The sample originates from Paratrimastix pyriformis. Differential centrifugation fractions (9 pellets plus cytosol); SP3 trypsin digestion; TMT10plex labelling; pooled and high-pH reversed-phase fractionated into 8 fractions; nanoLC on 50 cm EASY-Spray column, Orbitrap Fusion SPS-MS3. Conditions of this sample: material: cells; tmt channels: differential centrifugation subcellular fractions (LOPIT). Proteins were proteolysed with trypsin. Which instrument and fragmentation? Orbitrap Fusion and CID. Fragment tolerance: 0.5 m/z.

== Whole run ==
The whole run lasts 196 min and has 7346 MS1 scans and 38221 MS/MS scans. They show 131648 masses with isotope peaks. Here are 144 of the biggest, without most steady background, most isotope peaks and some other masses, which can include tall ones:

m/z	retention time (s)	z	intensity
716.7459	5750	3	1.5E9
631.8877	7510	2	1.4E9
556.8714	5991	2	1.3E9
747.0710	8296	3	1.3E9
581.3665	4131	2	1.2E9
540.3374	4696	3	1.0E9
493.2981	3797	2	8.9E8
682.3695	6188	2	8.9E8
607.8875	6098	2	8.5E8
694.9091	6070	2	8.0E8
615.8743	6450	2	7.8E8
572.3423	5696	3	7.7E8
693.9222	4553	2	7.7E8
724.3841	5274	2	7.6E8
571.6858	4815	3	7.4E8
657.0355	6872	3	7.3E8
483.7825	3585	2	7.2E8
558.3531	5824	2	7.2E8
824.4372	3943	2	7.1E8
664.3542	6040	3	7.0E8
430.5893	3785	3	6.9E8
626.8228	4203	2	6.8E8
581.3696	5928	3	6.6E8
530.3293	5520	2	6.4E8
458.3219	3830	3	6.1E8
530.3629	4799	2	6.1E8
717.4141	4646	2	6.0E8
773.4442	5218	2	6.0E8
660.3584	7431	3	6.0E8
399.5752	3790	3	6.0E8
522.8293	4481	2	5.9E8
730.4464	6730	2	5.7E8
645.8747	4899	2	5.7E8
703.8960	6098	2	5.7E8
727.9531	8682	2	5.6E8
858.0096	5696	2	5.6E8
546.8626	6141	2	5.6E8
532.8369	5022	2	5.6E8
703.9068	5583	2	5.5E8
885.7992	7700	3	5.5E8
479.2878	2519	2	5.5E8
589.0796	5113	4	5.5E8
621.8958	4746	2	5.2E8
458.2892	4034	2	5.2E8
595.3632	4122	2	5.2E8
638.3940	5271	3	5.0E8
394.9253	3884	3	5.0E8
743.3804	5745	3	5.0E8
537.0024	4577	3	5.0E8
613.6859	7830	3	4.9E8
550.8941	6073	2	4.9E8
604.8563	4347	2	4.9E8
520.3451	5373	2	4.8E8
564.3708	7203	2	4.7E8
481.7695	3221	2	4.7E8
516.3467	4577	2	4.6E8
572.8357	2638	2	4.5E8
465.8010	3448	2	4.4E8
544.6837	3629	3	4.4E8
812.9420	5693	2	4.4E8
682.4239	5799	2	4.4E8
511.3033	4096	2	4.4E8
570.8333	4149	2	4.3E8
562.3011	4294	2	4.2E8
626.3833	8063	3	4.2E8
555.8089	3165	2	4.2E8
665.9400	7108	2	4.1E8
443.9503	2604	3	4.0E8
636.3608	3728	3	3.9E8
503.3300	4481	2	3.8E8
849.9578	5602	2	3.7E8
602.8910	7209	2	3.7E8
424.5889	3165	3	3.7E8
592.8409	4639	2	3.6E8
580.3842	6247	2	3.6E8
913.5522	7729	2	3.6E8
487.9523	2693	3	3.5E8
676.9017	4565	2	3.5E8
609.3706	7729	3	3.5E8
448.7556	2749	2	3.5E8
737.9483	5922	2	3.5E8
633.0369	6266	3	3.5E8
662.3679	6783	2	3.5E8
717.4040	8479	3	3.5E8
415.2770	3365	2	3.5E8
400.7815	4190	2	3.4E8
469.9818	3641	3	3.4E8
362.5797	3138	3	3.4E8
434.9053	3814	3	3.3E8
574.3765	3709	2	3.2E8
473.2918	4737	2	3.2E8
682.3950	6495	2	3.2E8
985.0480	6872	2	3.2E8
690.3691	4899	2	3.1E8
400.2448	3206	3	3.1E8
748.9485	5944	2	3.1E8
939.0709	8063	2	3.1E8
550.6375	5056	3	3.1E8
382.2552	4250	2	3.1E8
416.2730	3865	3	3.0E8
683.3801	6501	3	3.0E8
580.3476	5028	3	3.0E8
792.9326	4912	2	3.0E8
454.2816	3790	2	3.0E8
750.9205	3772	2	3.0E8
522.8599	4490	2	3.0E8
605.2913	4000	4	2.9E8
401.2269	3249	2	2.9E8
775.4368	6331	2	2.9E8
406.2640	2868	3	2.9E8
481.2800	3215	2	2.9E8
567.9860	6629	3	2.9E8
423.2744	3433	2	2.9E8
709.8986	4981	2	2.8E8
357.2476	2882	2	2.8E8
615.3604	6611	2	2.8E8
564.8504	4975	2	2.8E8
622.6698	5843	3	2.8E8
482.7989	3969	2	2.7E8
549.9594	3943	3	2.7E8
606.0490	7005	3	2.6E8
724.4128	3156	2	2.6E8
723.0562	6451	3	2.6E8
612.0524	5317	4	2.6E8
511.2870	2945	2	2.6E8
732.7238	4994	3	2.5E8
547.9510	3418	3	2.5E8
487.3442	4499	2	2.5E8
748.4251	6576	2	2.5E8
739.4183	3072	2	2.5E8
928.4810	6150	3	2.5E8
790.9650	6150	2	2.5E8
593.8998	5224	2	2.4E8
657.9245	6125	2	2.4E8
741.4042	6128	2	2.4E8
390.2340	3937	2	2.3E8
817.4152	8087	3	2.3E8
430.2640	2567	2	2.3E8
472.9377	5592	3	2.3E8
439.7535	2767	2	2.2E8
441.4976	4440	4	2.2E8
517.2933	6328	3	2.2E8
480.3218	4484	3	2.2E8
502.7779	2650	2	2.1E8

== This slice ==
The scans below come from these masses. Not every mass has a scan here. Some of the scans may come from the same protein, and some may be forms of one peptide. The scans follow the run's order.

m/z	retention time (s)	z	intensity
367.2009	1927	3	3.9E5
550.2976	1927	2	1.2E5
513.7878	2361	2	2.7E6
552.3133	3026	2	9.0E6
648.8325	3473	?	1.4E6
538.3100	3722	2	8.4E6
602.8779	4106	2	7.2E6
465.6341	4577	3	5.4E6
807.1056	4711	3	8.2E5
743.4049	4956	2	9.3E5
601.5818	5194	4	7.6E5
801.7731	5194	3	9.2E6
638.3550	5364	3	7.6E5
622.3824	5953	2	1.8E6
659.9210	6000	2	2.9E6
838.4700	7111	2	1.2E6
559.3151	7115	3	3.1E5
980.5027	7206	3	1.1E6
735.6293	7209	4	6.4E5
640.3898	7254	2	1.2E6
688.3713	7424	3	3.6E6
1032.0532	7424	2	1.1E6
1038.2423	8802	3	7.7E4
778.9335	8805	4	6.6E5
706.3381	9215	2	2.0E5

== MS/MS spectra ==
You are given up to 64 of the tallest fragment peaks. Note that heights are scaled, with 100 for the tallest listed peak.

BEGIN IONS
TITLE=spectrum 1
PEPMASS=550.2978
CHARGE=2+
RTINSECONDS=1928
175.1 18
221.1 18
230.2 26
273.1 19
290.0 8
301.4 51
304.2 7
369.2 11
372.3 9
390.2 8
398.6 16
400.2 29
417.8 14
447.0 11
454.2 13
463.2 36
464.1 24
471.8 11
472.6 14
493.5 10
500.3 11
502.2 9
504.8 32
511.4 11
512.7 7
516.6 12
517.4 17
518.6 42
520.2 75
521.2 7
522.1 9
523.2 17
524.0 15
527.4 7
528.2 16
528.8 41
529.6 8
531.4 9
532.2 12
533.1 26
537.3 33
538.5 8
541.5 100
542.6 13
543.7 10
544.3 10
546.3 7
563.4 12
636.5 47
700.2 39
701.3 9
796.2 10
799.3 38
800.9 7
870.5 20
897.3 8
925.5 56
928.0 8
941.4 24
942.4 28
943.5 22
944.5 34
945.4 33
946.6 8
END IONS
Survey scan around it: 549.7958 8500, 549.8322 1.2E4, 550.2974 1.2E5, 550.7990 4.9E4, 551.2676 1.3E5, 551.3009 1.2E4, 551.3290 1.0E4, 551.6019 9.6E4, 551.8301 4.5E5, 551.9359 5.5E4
Interpretation: [TMT6plex]-AVHVC[Carbamidomethyl]ER (high, 99%)
Source protein: non-specific serine/threonine protein kinase (PAPYR_2438, A0ABQ8US70)
Ion assignments: 541.5 -> parent-H2O 2+, 925.5 -> b6, 636.5 -> b4, 700.2 -> y5, 799.3 -> y6, 463.2 -> b6 2+, 537.3 -> b3, 400.2 -> b2, 464.1 -> y3, 273.1 -> a1, 175.1 -> y1, 701.3 -> y5 M+1, 372.3 -> a2, 546.3 -> y4-NH3, 304.2 -> y2

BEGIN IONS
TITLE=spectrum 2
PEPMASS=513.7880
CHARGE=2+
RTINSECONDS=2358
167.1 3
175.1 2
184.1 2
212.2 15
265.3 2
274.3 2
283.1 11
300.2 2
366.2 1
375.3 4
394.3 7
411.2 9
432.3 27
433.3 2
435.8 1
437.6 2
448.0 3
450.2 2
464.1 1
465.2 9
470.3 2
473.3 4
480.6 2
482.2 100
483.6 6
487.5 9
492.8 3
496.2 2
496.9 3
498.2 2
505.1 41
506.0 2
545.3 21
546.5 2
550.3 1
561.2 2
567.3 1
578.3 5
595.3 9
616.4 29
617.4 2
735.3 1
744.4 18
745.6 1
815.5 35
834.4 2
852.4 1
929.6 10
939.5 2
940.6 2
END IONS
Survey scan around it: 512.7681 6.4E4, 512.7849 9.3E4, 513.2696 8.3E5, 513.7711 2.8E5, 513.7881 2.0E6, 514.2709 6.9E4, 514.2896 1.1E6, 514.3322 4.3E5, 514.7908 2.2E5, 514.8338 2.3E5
Interpretation: no peptide assigned

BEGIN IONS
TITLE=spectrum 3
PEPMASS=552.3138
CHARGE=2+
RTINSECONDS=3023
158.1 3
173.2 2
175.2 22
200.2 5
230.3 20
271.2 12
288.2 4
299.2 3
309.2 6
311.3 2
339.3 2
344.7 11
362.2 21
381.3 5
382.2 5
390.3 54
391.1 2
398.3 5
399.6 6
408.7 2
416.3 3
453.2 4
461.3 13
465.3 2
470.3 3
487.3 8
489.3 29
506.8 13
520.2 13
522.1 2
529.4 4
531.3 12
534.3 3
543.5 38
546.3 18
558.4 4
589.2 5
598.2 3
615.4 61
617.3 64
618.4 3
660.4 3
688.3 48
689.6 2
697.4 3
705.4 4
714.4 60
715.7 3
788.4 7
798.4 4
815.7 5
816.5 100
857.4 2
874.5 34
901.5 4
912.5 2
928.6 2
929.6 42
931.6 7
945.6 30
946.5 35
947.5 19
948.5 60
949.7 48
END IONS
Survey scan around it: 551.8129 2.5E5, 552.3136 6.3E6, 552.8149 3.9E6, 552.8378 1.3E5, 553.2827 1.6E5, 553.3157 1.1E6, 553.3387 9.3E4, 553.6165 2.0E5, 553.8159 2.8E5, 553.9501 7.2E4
Interpretation: [TMT6plex]-C[Carbamidomethyl]VGAAQIR (high, 99%)
Source protein: NTF2-related export protein (PAPYR_9202, A0ABQ8UG37)
Ion assignments: 816.5 -> b6, 617.3 -> b4, 615.4 -> y6, 714.4 -> y7, 390.3 -> b1, 688.3 -> b5, 929.6 -> b7, 543.5 -> parent-H2O 2+, 489.3 -> b2, 175.2 -> y1, 362.2 -> a1, 546.3 -> b3, 461.3 -> a2, 487.3 -> y4, 788.4 -> a6, 398.3 -> y3-H2O, 901.5 -> a7, 558.4 -> y5, 288.2 -> y2, 798.4 -> b6-H2O, 416.3 -> y3, 470.3 -> y4-NH3, 660.4 -> a5, 158.1 -> y1-NH3, 598.2 -> y6-NH3, 697.4 -> y7-NH3, 618.4 -> b4 M+1, 391.1 -> b1 M+1, 912.5 -> b7-NH3

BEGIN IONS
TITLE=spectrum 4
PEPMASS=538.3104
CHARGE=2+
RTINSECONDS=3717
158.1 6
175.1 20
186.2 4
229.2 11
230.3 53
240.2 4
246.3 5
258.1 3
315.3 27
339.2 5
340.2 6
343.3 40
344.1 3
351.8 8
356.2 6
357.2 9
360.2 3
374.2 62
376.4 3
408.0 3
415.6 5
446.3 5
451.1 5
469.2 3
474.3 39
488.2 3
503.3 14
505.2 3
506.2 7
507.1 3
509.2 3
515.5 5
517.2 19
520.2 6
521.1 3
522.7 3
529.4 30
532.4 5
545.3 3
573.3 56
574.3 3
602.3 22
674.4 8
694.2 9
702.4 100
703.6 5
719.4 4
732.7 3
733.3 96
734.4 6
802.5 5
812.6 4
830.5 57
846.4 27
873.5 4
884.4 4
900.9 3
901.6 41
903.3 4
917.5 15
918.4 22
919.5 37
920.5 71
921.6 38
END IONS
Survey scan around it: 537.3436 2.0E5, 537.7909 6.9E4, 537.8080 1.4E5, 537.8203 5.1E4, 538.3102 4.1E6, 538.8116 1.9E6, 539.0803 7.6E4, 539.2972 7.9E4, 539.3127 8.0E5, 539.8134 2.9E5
Interpretation: [TMT6plex]-IMVEQAR (high, 99%)
Source protein: Serine/arginine-rich splicing factor 4 (PAPYR_10565, A0ABQ8U5N9)
Ion assignments: 702.4 -> b4, 733.3 -> y6, 374.2 -> y3, 830.5 -> b5, 573.3 -> b3, 901.6 -> b6, 343.3 -> b1, 474.3 -> b2, 529.4 -> parent-H2O 2+, 315.3 -> a1, 602.3 -> y5, 175.1 -> y1, 503.3 -> y4, 229.2 -> y2-NH3, 357.2 -> y3-NH3, 674.4 -> a4, 734.4 -> y6 M+1, 158.1 -> y1-NH3, 356.2 -> y3-H2O, 802.5 -> a5, 246.3 -> y2, 446.3 -> a2, 873.5 -> a6, 545.3 -> a3, 574.3 -> b3 M+1

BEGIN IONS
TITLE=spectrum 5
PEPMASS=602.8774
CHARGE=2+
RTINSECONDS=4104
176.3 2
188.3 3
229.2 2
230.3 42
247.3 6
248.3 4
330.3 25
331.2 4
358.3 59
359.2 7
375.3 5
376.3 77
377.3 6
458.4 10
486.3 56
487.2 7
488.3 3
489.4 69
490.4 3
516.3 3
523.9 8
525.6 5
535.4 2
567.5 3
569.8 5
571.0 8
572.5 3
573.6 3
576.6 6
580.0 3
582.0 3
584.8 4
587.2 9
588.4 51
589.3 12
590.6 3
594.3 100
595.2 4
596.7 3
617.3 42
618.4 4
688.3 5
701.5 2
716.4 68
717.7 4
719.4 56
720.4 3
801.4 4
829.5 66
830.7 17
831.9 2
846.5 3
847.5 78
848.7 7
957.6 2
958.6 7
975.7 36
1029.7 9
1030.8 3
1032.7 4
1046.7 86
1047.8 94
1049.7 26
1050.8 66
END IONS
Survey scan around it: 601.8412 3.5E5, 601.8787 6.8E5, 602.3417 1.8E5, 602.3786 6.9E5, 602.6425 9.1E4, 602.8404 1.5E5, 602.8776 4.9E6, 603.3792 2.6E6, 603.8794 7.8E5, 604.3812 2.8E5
Interpretation: not identified

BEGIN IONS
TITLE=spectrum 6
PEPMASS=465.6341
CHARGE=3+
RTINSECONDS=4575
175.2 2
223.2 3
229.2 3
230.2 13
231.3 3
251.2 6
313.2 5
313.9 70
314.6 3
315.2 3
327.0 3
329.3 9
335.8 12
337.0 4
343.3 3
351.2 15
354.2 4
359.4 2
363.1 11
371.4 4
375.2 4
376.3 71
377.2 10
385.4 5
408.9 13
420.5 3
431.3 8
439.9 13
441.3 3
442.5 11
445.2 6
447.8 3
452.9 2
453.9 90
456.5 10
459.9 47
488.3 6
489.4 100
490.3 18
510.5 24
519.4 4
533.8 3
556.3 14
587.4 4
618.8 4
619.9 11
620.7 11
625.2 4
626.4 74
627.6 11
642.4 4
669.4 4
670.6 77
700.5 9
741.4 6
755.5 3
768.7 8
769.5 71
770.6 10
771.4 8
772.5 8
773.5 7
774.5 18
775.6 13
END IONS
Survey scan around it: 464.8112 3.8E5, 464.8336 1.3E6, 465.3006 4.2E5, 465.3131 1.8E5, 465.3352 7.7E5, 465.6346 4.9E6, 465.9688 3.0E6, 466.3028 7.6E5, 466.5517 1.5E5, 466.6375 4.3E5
Interpretation: [TMT6plex]-VLNNVHLK[TMT6plex] (high, 99%)
Source protein: NADH:flavin oxidoreductase (PAPYR_9173, A0ABQ8UEL7)
Ion assignments: 489.4 -> y2, 453.9 -> b6 2+, 626.4 -> y3, 769.5 -> b5, 376.3 -> y1, 313.9 -> y3 2+, 459.9 -> parent-H2O 3+, 510.5 -> b7 2+, 490.3 -> y2 M+1, 556.3 -> b3, 335.8 -> b4 2+, 442.5 -> b2, 770.6 -> b5 M+1, 377.2 -> y1 M+1, 329.3 -> b1, 385.4 -> b5 2+

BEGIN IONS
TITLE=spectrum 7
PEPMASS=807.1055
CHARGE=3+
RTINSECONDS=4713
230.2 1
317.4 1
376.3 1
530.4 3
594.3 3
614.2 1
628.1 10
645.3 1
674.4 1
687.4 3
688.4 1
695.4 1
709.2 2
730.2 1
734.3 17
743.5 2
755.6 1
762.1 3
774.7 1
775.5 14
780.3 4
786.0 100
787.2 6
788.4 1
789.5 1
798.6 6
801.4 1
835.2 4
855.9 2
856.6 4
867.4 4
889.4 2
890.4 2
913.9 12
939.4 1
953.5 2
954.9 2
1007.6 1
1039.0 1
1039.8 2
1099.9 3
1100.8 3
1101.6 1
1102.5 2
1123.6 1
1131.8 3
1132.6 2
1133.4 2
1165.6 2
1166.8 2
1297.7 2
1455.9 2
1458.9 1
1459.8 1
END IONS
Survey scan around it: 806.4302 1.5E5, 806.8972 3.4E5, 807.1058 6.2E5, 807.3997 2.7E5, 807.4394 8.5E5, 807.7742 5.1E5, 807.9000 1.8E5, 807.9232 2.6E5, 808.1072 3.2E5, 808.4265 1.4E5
Interpretation: [TMT6plex]-LSQEPIK[TMT6plex]PDEDDAM[Oxidation]K[TMT6plex] (high, 99%)
Source protein: Deoxyhypusine synthase (PAPYR_7741, A0ABQ8UEW5)
Ion assignments: 734.3 -> b9 2+, 913.9 -> b12 2+, 628.1 -> b7 2+, 798.6 -> b10 2+, 867.4 -> y11 2+, 687.4 -> b4, 530.4 -> a3, 762.1 -> y9 2+, 594.3 -> y3, 855.9 -> b11 2+, 953.5 -> y6, 688.4 -> b4 M+1

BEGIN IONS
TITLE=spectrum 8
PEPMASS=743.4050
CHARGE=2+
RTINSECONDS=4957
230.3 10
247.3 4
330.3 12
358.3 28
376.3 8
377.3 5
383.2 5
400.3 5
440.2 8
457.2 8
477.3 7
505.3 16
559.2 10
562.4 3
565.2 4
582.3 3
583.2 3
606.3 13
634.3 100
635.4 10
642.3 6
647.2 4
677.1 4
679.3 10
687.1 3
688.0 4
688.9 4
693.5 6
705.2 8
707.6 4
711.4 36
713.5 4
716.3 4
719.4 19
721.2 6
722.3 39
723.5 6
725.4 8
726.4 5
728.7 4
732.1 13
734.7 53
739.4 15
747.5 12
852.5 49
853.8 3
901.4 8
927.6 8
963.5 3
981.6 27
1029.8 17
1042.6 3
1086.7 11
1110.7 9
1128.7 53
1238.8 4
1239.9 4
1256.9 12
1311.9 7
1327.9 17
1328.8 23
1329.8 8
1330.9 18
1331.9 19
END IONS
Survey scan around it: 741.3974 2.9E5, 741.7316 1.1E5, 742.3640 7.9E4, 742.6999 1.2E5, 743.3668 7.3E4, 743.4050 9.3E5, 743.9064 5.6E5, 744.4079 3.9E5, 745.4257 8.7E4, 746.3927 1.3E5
Interpretation: [TMT6plex]-QFELPGQGPQR (high, 99%)
Source protein: Uncharacterized protein (PAPYR_5867, A0ABQ8UGU5)
Ion assignments: 634.3 -> b3, 734.7 -> parent-H2O 2+, 1128.7 -> y10, 852.5 -> y8, 358.3 -> b1, 981.6 -> y9, 719.4 -> a4, 1029.8 -> b7, 505.3 -> b2, 739.4 -> y7, 606.3 -> a3, 330.3 -> a1, 747.5 -> b4, 1086.7 -> b8, 635.4 -> b3 M+1, 1110.7 -> y10-H2O, 440.2 -> y4-NH3, 457.2 -> y4, 901.4 -> b6, 1311.9 -> b10, 477.3 -> a2, 642.3 -> y6, 383.2 -> y3-NH3, 400.3 -> y3, 963.5 -> y9-H2O

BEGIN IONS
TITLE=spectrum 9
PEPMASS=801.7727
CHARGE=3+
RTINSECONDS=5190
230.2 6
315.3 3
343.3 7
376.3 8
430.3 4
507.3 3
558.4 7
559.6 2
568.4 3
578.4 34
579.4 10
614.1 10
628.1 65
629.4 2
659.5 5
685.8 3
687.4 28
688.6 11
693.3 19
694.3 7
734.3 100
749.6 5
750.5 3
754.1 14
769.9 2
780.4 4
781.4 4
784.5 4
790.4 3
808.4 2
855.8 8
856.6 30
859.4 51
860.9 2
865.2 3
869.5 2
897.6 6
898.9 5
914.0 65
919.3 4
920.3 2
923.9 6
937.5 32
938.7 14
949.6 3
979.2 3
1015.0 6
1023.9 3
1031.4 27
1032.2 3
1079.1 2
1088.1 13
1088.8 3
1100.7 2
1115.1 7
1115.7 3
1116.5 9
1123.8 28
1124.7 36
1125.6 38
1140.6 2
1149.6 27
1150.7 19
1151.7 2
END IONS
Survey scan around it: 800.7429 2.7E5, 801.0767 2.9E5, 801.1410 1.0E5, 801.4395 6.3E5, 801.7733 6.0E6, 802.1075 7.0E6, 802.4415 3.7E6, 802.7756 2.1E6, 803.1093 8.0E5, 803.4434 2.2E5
Compared with scan 7, this peptide measures about 16.00 Da lighter. The peaks in common include scan 7's b4, b7 2+ and b9 2+. Moved by the same mass, divided by the ion's charge: scan 7's y3 to 578.4, y6 to 937.5, y9 2+ to 754.1, y11 2+ to 859.4.
Interpretation: [TMT6plex]-LSQEPIK[TMT6plex]PDEDDAMK[TMT6plex] (high, 99%)
Source protein: Deoxyhypusine synthase (PAPYR_7741, A0ABQ8UEW5)
Ion assignments: 734.3 -> b9 2+, 628.1 -> b7 2+, 859.4 -> y11 2+, 578.4 -> y3, 937.5 -> y6, 687.4 -> b4, 1031.4 -> y14 2+, 1149.6 -> y8, 693.3 -> y4, 1150.7 -> y8 M+1, 938.7 -> y6 M+1, 754.1 -> y9 2+, 579.4 -> y3 M+1, 376.3 -> y1, 558.4 -> b3, 343.3 -> b1, 694.3 -> y4 M+1, 897.6 -> b6, 784.5 -> b5, 430.3 -> b2, 507.3 -> y2, 790.4 -> y5-H2O, 315.3 -> a1, 808.4 -> y5, 869.5 -> a6

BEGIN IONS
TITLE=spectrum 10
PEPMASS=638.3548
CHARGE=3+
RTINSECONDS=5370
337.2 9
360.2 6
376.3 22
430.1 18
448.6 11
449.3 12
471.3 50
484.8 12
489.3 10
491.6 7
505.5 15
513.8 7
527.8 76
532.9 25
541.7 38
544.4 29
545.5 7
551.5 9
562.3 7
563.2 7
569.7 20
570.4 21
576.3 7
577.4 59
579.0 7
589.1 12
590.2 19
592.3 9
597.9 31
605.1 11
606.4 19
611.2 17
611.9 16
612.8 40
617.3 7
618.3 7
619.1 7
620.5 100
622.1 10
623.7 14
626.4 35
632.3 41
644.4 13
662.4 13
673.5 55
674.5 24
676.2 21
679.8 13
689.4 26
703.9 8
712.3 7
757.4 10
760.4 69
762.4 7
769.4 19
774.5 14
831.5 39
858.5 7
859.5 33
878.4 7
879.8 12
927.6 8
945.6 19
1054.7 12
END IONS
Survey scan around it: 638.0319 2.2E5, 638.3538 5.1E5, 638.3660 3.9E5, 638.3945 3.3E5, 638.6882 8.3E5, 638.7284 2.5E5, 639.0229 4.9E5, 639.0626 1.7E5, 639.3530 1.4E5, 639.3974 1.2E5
Interpretation: [TMT6plex]-LGMIITSHAAVTEQGR (high, 99%)
Source protein: NADH:flavin oxidoreductase (PAPYR_9173, A0ABQ8UEL7)
Ion assignments: 760.4 -> y7, 577.4 -> b9 2+, 471.3 -> y4-H2O, 632.3 -> parent-H2O 3+, 612.8 -> b10 2+, 831.5 -> y8, 541.7 -> b8 2+, 626.4 -> b4-H2O or y12-H2O 2+, 689.4 -> y6, 532.9 -> b8-H2O 2+, 945.6 -> b7, 590.2 -> y5, 505.5 -> y14 3+, 644.4 -> b4, 662.4 -> b11 2+, 484.8 -> y9 2+, 489.3 -> y4, 757.4 -> y14 2+ or b5, 703.9 -> b12-H2O 2+, 927.6 -> b7-H2O, 579.0 -> y11 2+, 858.5 -> b6, 360.2 -> y3

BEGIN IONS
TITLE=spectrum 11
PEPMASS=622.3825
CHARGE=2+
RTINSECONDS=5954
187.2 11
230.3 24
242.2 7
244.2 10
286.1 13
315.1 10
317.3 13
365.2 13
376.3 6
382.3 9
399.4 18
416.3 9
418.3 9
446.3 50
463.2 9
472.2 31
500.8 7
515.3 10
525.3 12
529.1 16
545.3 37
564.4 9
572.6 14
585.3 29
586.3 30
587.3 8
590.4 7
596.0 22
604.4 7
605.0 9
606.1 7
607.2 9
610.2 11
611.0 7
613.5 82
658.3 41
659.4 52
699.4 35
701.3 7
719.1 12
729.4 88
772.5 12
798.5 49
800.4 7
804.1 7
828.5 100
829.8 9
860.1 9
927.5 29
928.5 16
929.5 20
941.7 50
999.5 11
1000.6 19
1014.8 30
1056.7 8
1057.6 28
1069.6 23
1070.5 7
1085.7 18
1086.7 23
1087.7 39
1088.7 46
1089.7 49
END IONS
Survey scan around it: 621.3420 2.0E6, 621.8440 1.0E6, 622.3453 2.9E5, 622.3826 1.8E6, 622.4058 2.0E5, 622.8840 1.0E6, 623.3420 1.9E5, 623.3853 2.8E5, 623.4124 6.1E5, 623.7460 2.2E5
Interpretation: [TMT6plex]-SEVLAVLQR (high, 99%)
Source protein: RRM domain-containing protein (PAPYR_166, A0ABQ8V1I8)
Ion assignments: 828.5 -> b6, 729.4 -> b5, 613.5 -> parent-H2O 2+, 941.7 -> b7, 446.3 -> b2, 798.5 -> y7, 658.3 -> b4, 545.3 -> b3, 699.4 -> y6, 586.3 -> y5, 927.5 -> y8, 1069.6 -> b8, 928.5 -> y8 M+1, 317.3 -> b1, 286.1 -> y2-NH3, 515.3 -> y4, 416.3 -> y3, 418.3 -> a2, 587.3 -> y5 M+1, 1070.5 -> b8 M+1

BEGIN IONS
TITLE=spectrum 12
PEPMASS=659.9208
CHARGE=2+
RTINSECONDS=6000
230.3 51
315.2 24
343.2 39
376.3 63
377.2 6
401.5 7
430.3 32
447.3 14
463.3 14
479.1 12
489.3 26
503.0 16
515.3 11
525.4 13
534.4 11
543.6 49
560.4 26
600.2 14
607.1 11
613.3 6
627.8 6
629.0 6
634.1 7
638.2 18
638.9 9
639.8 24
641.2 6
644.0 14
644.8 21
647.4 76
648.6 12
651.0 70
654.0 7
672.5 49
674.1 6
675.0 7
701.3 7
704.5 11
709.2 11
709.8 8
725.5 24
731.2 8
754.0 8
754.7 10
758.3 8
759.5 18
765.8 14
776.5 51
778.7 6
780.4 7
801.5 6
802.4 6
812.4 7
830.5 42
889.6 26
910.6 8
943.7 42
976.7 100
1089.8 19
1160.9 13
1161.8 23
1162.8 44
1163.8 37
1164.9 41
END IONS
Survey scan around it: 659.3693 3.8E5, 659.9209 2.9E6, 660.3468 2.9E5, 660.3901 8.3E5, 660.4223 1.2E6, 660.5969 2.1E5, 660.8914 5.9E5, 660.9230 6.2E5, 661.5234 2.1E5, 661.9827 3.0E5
Interpretation: [TMT6plex]-ISLESAIK[TMT6plex] (high, 99%)
Source protein: Endonuclease V (PAPYR_5276, A0ABQ8UHR3)
Ion assignments: 976.7 -> y7, 647.4 -> y4, 651.0 -> parent-H2O 2+, 376.3 -> y1, 776.5 -> y5, 672.5 -> b4, 543.6 -> b3, 943.7 -> b7, 830.5 -> b6, 343.2 -> b1, 430.3 -> b2, 560.4 -> y3, 889.6 -> y6, 489.3 -> y2 or y7 2+, 315.2 -> a1 or y4-H2O 2+, 759.5 -> b5, 525.4 -> b3-H2O, 648.6 -> y4 M+1, 515.3 -> a3, 812.4 -> b6-H2O, 377.2 -> y1 M+1

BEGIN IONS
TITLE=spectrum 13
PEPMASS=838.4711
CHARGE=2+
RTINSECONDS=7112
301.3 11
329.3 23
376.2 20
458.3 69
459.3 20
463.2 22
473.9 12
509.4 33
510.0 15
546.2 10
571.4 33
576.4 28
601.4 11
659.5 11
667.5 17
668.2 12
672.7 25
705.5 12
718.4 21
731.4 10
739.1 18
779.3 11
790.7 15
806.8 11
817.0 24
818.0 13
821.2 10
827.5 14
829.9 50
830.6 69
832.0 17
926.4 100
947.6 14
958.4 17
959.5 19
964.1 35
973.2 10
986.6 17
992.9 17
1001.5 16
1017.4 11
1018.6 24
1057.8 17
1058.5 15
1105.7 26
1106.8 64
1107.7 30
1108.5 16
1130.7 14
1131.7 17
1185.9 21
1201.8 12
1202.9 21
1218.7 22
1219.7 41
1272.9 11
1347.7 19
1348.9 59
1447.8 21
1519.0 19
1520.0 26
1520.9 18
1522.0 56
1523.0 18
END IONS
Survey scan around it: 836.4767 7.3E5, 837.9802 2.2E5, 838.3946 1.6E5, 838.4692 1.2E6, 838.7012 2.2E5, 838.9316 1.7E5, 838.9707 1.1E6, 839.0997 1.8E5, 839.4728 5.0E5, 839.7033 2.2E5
Interpretation: [TMT6plex]-VEIFNNALAATAGR (high, 99%)
Source protein: non-specific serine/threonine protein kinase (PAPYR_2438, A0ABQ8US70)
Ion assignments: 458.3 -> b2, 829.9 -> parent-H2O 2+, 571.4 -> b3, 1105.7 -> y11, 329.3 -> b1, 1218.7 -> y12, 718.4 -> b4, 459.3 -> b2 M+1, 1347.7 -> y13, 958.4 -> y10, 1130.7 -> b8, 1201.8 -> b9, 301.3 -> a1, 659.5 -> y7, 1017.4 -> b7, 1272.9 -> b10, 546.2 -> y6

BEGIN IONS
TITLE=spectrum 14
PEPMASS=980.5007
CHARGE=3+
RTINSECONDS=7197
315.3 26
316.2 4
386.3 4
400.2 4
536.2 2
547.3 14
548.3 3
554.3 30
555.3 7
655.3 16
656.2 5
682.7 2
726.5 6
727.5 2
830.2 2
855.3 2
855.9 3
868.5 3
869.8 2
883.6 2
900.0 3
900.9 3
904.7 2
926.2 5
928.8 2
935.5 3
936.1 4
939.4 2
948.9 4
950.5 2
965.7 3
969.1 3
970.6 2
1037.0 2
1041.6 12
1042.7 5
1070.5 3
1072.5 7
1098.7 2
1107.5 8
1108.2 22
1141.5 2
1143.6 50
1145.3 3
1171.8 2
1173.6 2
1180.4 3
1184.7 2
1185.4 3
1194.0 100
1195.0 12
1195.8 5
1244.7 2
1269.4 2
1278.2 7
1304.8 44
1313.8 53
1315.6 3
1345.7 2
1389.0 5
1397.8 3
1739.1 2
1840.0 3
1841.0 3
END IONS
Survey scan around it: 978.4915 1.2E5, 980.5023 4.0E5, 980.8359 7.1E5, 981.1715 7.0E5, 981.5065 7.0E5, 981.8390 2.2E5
Interpretation: [TMT6plex]-AVFPPAASAPATATSSAAASDAAATPAAPAQ (fairly high, 90%)
Source protein: Deoxyhypusine synthase (PAPYR_7741, A0ABQ8UEW5)
Ion assignments: 1194.0 -> b25 2+, 554.3 -> y6, 315.3 -> y3, 655.3 -> y7, 547.3 -> b3, 1041.6 -> b9, 1107.5 -> b23 2+, 555.3 -> y6 M+1, 726.5 -> y8, 656.2 -> y7 M+1, 1042.7 -> b9 M+1, 386.3 -> y4, 400.2 -> b2, 935.5 -> b19 2+, 1070.5 -> y12, 548.3 -> b3 M+1, 900.0 -> b18 2+, 868.5 -> y10, 970.6 -> b8, 1184.7 -> b25-H2O 2+, 1141.5 -> y13, 883.6 -> b7, 727.5 -> y8 M+1

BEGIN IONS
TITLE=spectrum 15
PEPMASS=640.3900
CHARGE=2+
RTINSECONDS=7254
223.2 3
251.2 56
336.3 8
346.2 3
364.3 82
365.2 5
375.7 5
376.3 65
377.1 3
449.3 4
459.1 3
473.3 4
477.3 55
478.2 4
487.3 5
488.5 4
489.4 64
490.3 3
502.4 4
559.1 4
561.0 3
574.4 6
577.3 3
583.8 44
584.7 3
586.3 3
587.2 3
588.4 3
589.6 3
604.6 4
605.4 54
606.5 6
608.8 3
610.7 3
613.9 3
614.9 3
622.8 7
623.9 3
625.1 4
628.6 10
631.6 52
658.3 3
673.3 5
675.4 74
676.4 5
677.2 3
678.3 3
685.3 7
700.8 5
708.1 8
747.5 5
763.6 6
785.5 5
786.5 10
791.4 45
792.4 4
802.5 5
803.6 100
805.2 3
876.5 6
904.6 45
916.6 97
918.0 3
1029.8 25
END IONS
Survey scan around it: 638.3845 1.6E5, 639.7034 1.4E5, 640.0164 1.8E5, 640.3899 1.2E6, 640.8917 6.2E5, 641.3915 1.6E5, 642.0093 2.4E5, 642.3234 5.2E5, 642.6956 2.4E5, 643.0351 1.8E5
Interpretation: [Acetyl]-AHIIQWLK[TMT6plex] (high, 99%)
Source protein: RRM domain-containing protein (PAPYR_166, A0ABQ8V1I8)
Ion assignments: 803.6 -> y4, 916.6 -> y5, 364.3 -> b3, 675.4 -> y3, 376.3 -> y1, 489.4 -> y2, 251.2 -> b2, 477.3 -> b4, 605.4 -> b5, 631.6 -> parent-H2O 2+, 791.4 -> b6, 904.6 -> b7, 583.8 -> y7 2+, 1029.8 -> y6, 786.5 -> y4-NH3, 336.3 -> a3, 606.5 -> b5 M+1, 365.2 -> b3 M+1, 676.4 -> y3 M+1, 785.5 -> y4-H2O, 449.3 -> a4, 792.4 -> b6 M+1, 478.2 -> b4 M+1, 346.2 -> b3-H2O, 490.3 -> y2 M+1, 223.2 -> a2, 377.1 -> y1 M+1

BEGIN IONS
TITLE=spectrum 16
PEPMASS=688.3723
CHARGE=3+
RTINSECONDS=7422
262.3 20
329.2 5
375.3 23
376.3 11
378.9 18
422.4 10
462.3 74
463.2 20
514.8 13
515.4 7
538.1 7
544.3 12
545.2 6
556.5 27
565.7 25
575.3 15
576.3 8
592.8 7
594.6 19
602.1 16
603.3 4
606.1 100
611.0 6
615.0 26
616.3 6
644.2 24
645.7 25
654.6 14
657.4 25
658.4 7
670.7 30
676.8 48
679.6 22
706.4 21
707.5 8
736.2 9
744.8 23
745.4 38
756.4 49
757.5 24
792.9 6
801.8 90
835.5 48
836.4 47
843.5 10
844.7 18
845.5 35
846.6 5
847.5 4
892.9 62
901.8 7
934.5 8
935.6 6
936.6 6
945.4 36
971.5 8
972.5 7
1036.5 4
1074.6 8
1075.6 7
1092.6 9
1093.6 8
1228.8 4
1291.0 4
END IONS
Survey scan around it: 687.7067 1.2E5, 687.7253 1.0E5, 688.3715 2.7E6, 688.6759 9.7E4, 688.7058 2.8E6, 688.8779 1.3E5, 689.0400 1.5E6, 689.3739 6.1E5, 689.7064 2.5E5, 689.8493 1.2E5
Interpretation: [TMT6plex]-ANELVSQGTVEMLSISR (high, 99%)
Source protein: NADH:flavin oxidoreductase (PAPYR_9173, A0ABQ8UEL7)
Ion assignments: 606.1 -> b10-H2O 2+, 801.8 -> b13 2+, 462.3 -> y4, 756.4 -> b5, 835.5 -> y7, 945.4 -> b16 2+, 670.7 -> b11-H2O 2+, 556.5 -> b9-H2O 2+, 615.0 -> b10 2+, 657.4 -> b4, 565.7 -> b9 2+, 757.5 -> b5 M+1, 744.8 -> b12 2+, 375.3 -> y3, 679.6 -> b11 2+, 706.4 -> y6, 463.2 -> y4 M+1, 262.3 -> y2, 378.9 -> b5 2+, 575.3 -> y5, 654.6 -> y12 2+, 514.8 -> b8 2+, 544.3 -> b3, 843.5 -> b6, 422.4 -> b6 2+, 1092.6 -> y10, 934.5 -> y8, 707.5 -> y6 M+1, 1093.6 -> y10 M+1, 971.5 -> b7, 658.4 -> b4 M+1, 611.0 -> y11 2+, 545.2 -> b3 M+1, 329.2 -> b4 2+, 1228.8 -> b10

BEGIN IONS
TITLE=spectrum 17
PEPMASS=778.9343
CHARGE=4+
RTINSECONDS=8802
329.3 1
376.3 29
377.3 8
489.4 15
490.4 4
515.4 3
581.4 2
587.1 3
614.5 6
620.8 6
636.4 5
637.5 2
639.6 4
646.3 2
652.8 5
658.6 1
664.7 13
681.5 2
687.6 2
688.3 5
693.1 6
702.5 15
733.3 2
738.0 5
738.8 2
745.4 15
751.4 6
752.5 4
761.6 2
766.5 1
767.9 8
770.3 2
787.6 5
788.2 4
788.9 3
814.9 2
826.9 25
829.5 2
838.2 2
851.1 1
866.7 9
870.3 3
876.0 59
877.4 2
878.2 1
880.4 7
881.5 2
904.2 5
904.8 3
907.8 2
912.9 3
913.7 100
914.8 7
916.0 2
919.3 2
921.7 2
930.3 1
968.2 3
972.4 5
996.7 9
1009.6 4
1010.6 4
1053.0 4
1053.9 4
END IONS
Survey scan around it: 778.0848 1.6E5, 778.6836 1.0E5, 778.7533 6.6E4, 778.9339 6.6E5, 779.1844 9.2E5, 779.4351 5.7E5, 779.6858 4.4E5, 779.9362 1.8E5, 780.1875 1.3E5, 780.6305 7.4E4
Interpretation: [TMT6plex]-FLAQHHLVDAIVTTTGGIEEDFIK[TMT6plex] (high, 99%)
Source protein: Deoxyhypusine synthase (PAPYR_7741, A0ABQ8UEW5)
Ion assignments: 376.3 -> y1, 489.4 -> y2, 702.5 -> b18 3+, 745.4 -> b19 3+, 664.7 -> b17 3+, 751.4 -> y4, 636.4 -> y3, 787.6 -> b12 2+, 1009.6 -> y6, 752.5 -> y4 M+1, 637.5 -> y3 M+1

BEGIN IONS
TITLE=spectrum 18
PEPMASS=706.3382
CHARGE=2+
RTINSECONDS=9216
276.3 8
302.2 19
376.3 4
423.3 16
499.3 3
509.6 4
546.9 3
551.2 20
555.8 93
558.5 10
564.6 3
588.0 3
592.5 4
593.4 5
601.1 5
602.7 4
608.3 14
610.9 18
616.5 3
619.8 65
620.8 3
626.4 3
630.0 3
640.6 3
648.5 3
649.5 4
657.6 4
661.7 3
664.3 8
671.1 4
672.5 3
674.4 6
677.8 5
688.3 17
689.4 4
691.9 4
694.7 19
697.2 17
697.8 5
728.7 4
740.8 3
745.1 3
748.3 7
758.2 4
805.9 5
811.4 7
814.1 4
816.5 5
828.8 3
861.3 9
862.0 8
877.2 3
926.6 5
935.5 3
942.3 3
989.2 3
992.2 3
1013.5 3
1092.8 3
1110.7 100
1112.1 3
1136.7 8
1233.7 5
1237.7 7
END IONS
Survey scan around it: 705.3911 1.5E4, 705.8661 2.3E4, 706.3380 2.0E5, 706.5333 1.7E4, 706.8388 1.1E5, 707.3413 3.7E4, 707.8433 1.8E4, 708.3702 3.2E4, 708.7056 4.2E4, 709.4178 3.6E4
Interpretation: [Acetyl]-MQPSDFLQFTR (high, 99%)
Source protein: Uncharacterized protein (PAPYR_5867, A0ABQ8UGU5)
Ion assignments: 1110.7 -> y9, 555.8 -> y9 2+, 619.8 -> y10 2+, 551.2 -> y4, 302.2 -> b2, 610.9 -> y10-H2O 2+, 697.2 -> parent-H2O 2+, 423.3 -> y3, 861.3 -> b7, 1136.7 -> b9, 664.3 -> y5, 276.3 -> y2, 748.3 -> b6, 1237.7 -> b10, 811.4 -> y6, 926.6 -> y7, 1013.5 -> y8

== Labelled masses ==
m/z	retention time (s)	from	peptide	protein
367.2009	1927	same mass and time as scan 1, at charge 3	[TMT6plex]-AVHVC[Carbamidomethyl]ER	non-specific serine/threonine protein kinase (A0ABQ8US70)
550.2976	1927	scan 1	[TMT6plex]-AVHVC[Carbamidomethyl]ER	non-specific serine/threonine protein kinase (A0ABQ8US70)
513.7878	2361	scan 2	unassigned	-
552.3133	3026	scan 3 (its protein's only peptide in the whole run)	[TMT6plex]-C[Carbamidomethyl]VGAAQIR	NTF2-related export protein (A0ABQ8UG37) (rests on one peptide)
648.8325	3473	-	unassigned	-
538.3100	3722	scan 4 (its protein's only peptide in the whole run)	[TMT6plex]-IMVEQAR	Serine/arginine-rich splicing factor 4 (A0ABQ8U5N9) (rests on one peptide)
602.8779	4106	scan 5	unassigned	-
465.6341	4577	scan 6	[TMT6plex]-VLNNVHLK[TMT6plex]	NADH:flavin oxidoreductase (A0ABQ8UEL7)
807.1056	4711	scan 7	[TMT6plex]-LSQEPIK[TMT6plex]PDEDDAM[Oxidation]K[TMT6plex]	Deoxyhypusine synthase (A0ABQ8UEW5)
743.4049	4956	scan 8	[TMT6plex]-QFELPGQGPQR	Uncharacterized protein (A0ABQ8UGU5)
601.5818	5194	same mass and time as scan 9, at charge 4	[TMT6plex]-LSQEPIK[TMT6plex]PDEDDAMK[TMT6plex]	Deoxyhypusine synthase (A0ABQ8UEW5)
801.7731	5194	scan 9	[TMT6plex]-LSQEPIK[TMT6plex]PDEDDAMK[TMT6plex]	Deoxyhypusine synthase (A0ABQ8UEW5)
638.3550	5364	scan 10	[TMT6plex]-LGMIITSHAAVTEQGR	NADH:flavin oxidoreductase (A0ABQ8UEL7)
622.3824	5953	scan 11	[TMT6plex]-SEVLAVLQR	RRM domain-containing protein (A0ABQ8V1I8)
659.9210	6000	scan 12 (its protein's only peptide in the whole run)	[TMT6plex]-ISLESAIK[TMT6plex]	Endonuclease V (A0ABQ8UHR3) (rests on one peptide)
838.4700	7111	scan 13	[TMT6plex]-VEIFNNALAATAGR	non-specific serine/threonine protein kinase (A0ABQ8US70)
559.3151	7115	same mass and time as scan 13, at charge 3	[TMT6plex]-VEIFNNALAATAGR	non-specific serine/threonine protein kinase (A0ABQ8US70)
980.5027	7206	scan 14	[TMT6plex]-AVFPPAASAPATATSSAAASDAAATPAAPAQ	Deoxyhypusine synthase (A0ABQ8UEW5)
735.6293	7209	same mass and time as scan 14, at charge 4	[TMT6plex]-AVFPPAASAPATATSSAAASDAAATPAAPAQ	Deoxyhypusine synthase (A0ABQ8UEW5)
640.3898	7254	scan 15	[Acetyl]-AHIIQWLK[TMT6plex]	RRM domain-containing protein (A0ABQ8V1I8)
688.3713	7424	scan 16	[TMT6plex]-ANELVSQGTVEMLSISR	NADH:flavin oxidoreductase (A0ABQ8UEL7)
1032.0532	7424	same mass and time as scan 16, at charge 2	[TMT6plex]-ANELVSQGTVEMLSISR	NADH:flavin oxidoreductase (A0ABQ8UEL7)
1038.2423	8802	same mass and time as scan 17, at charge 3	[TMT6plex]-FLAQHHLVDAIVTTTGGIEEDFIK[TMT6plex]	Deoxyhypusine synthase (A0ABQ8UEW5)
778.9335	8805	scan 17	[TMT6plex]-FLAQHHLVDAIVTTTGGIEEDFIK[TMT6plex]	Deoxyhypusine synthase (A0ABQ8UEW5)
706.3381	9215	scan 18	[Acetyl]-MQPSDFLQFTR	Uncharacterized protein (A0ABQ8UGU5)

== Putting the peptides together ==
- Scans 1 and 13: 2 peptides of non-specific serine/threonine protein kinase (PAPYR_2438, A0ABQ8US70). These scans cover residues 308-321 and 547-553 of its 597 residues.
- Scans 6, 10 and 16: 3 peptides of NADH:flavin oxidoreductase (PAPYR_9173, A0ABQ8UEL7). These scans cover residues 119-126, 160-175 and 402-418 of its 539 residues.
- Scans 7, 9, 14 and 17: 3 peptides of Deoxyhypusine synthase (PAPYR_7741, A0ABQ8UEW5). These scans cover residues 75-89, 120-143 and 336-366 of its 366 residues.
- Scans 8 and 18: 2 peptides of Uncharacterized protein (PAPYR_5867, A0ABQ8UGU5). These scans cover residues 1-11 and 348-358 of its 1315 residues.
- Scans 11 and 15: 2 peptides of RRM domain-containing protein (PAPYR_166, A0ABQ8V1I8). These scans cover residues 2-9 and 343-351 of its 1130 residues.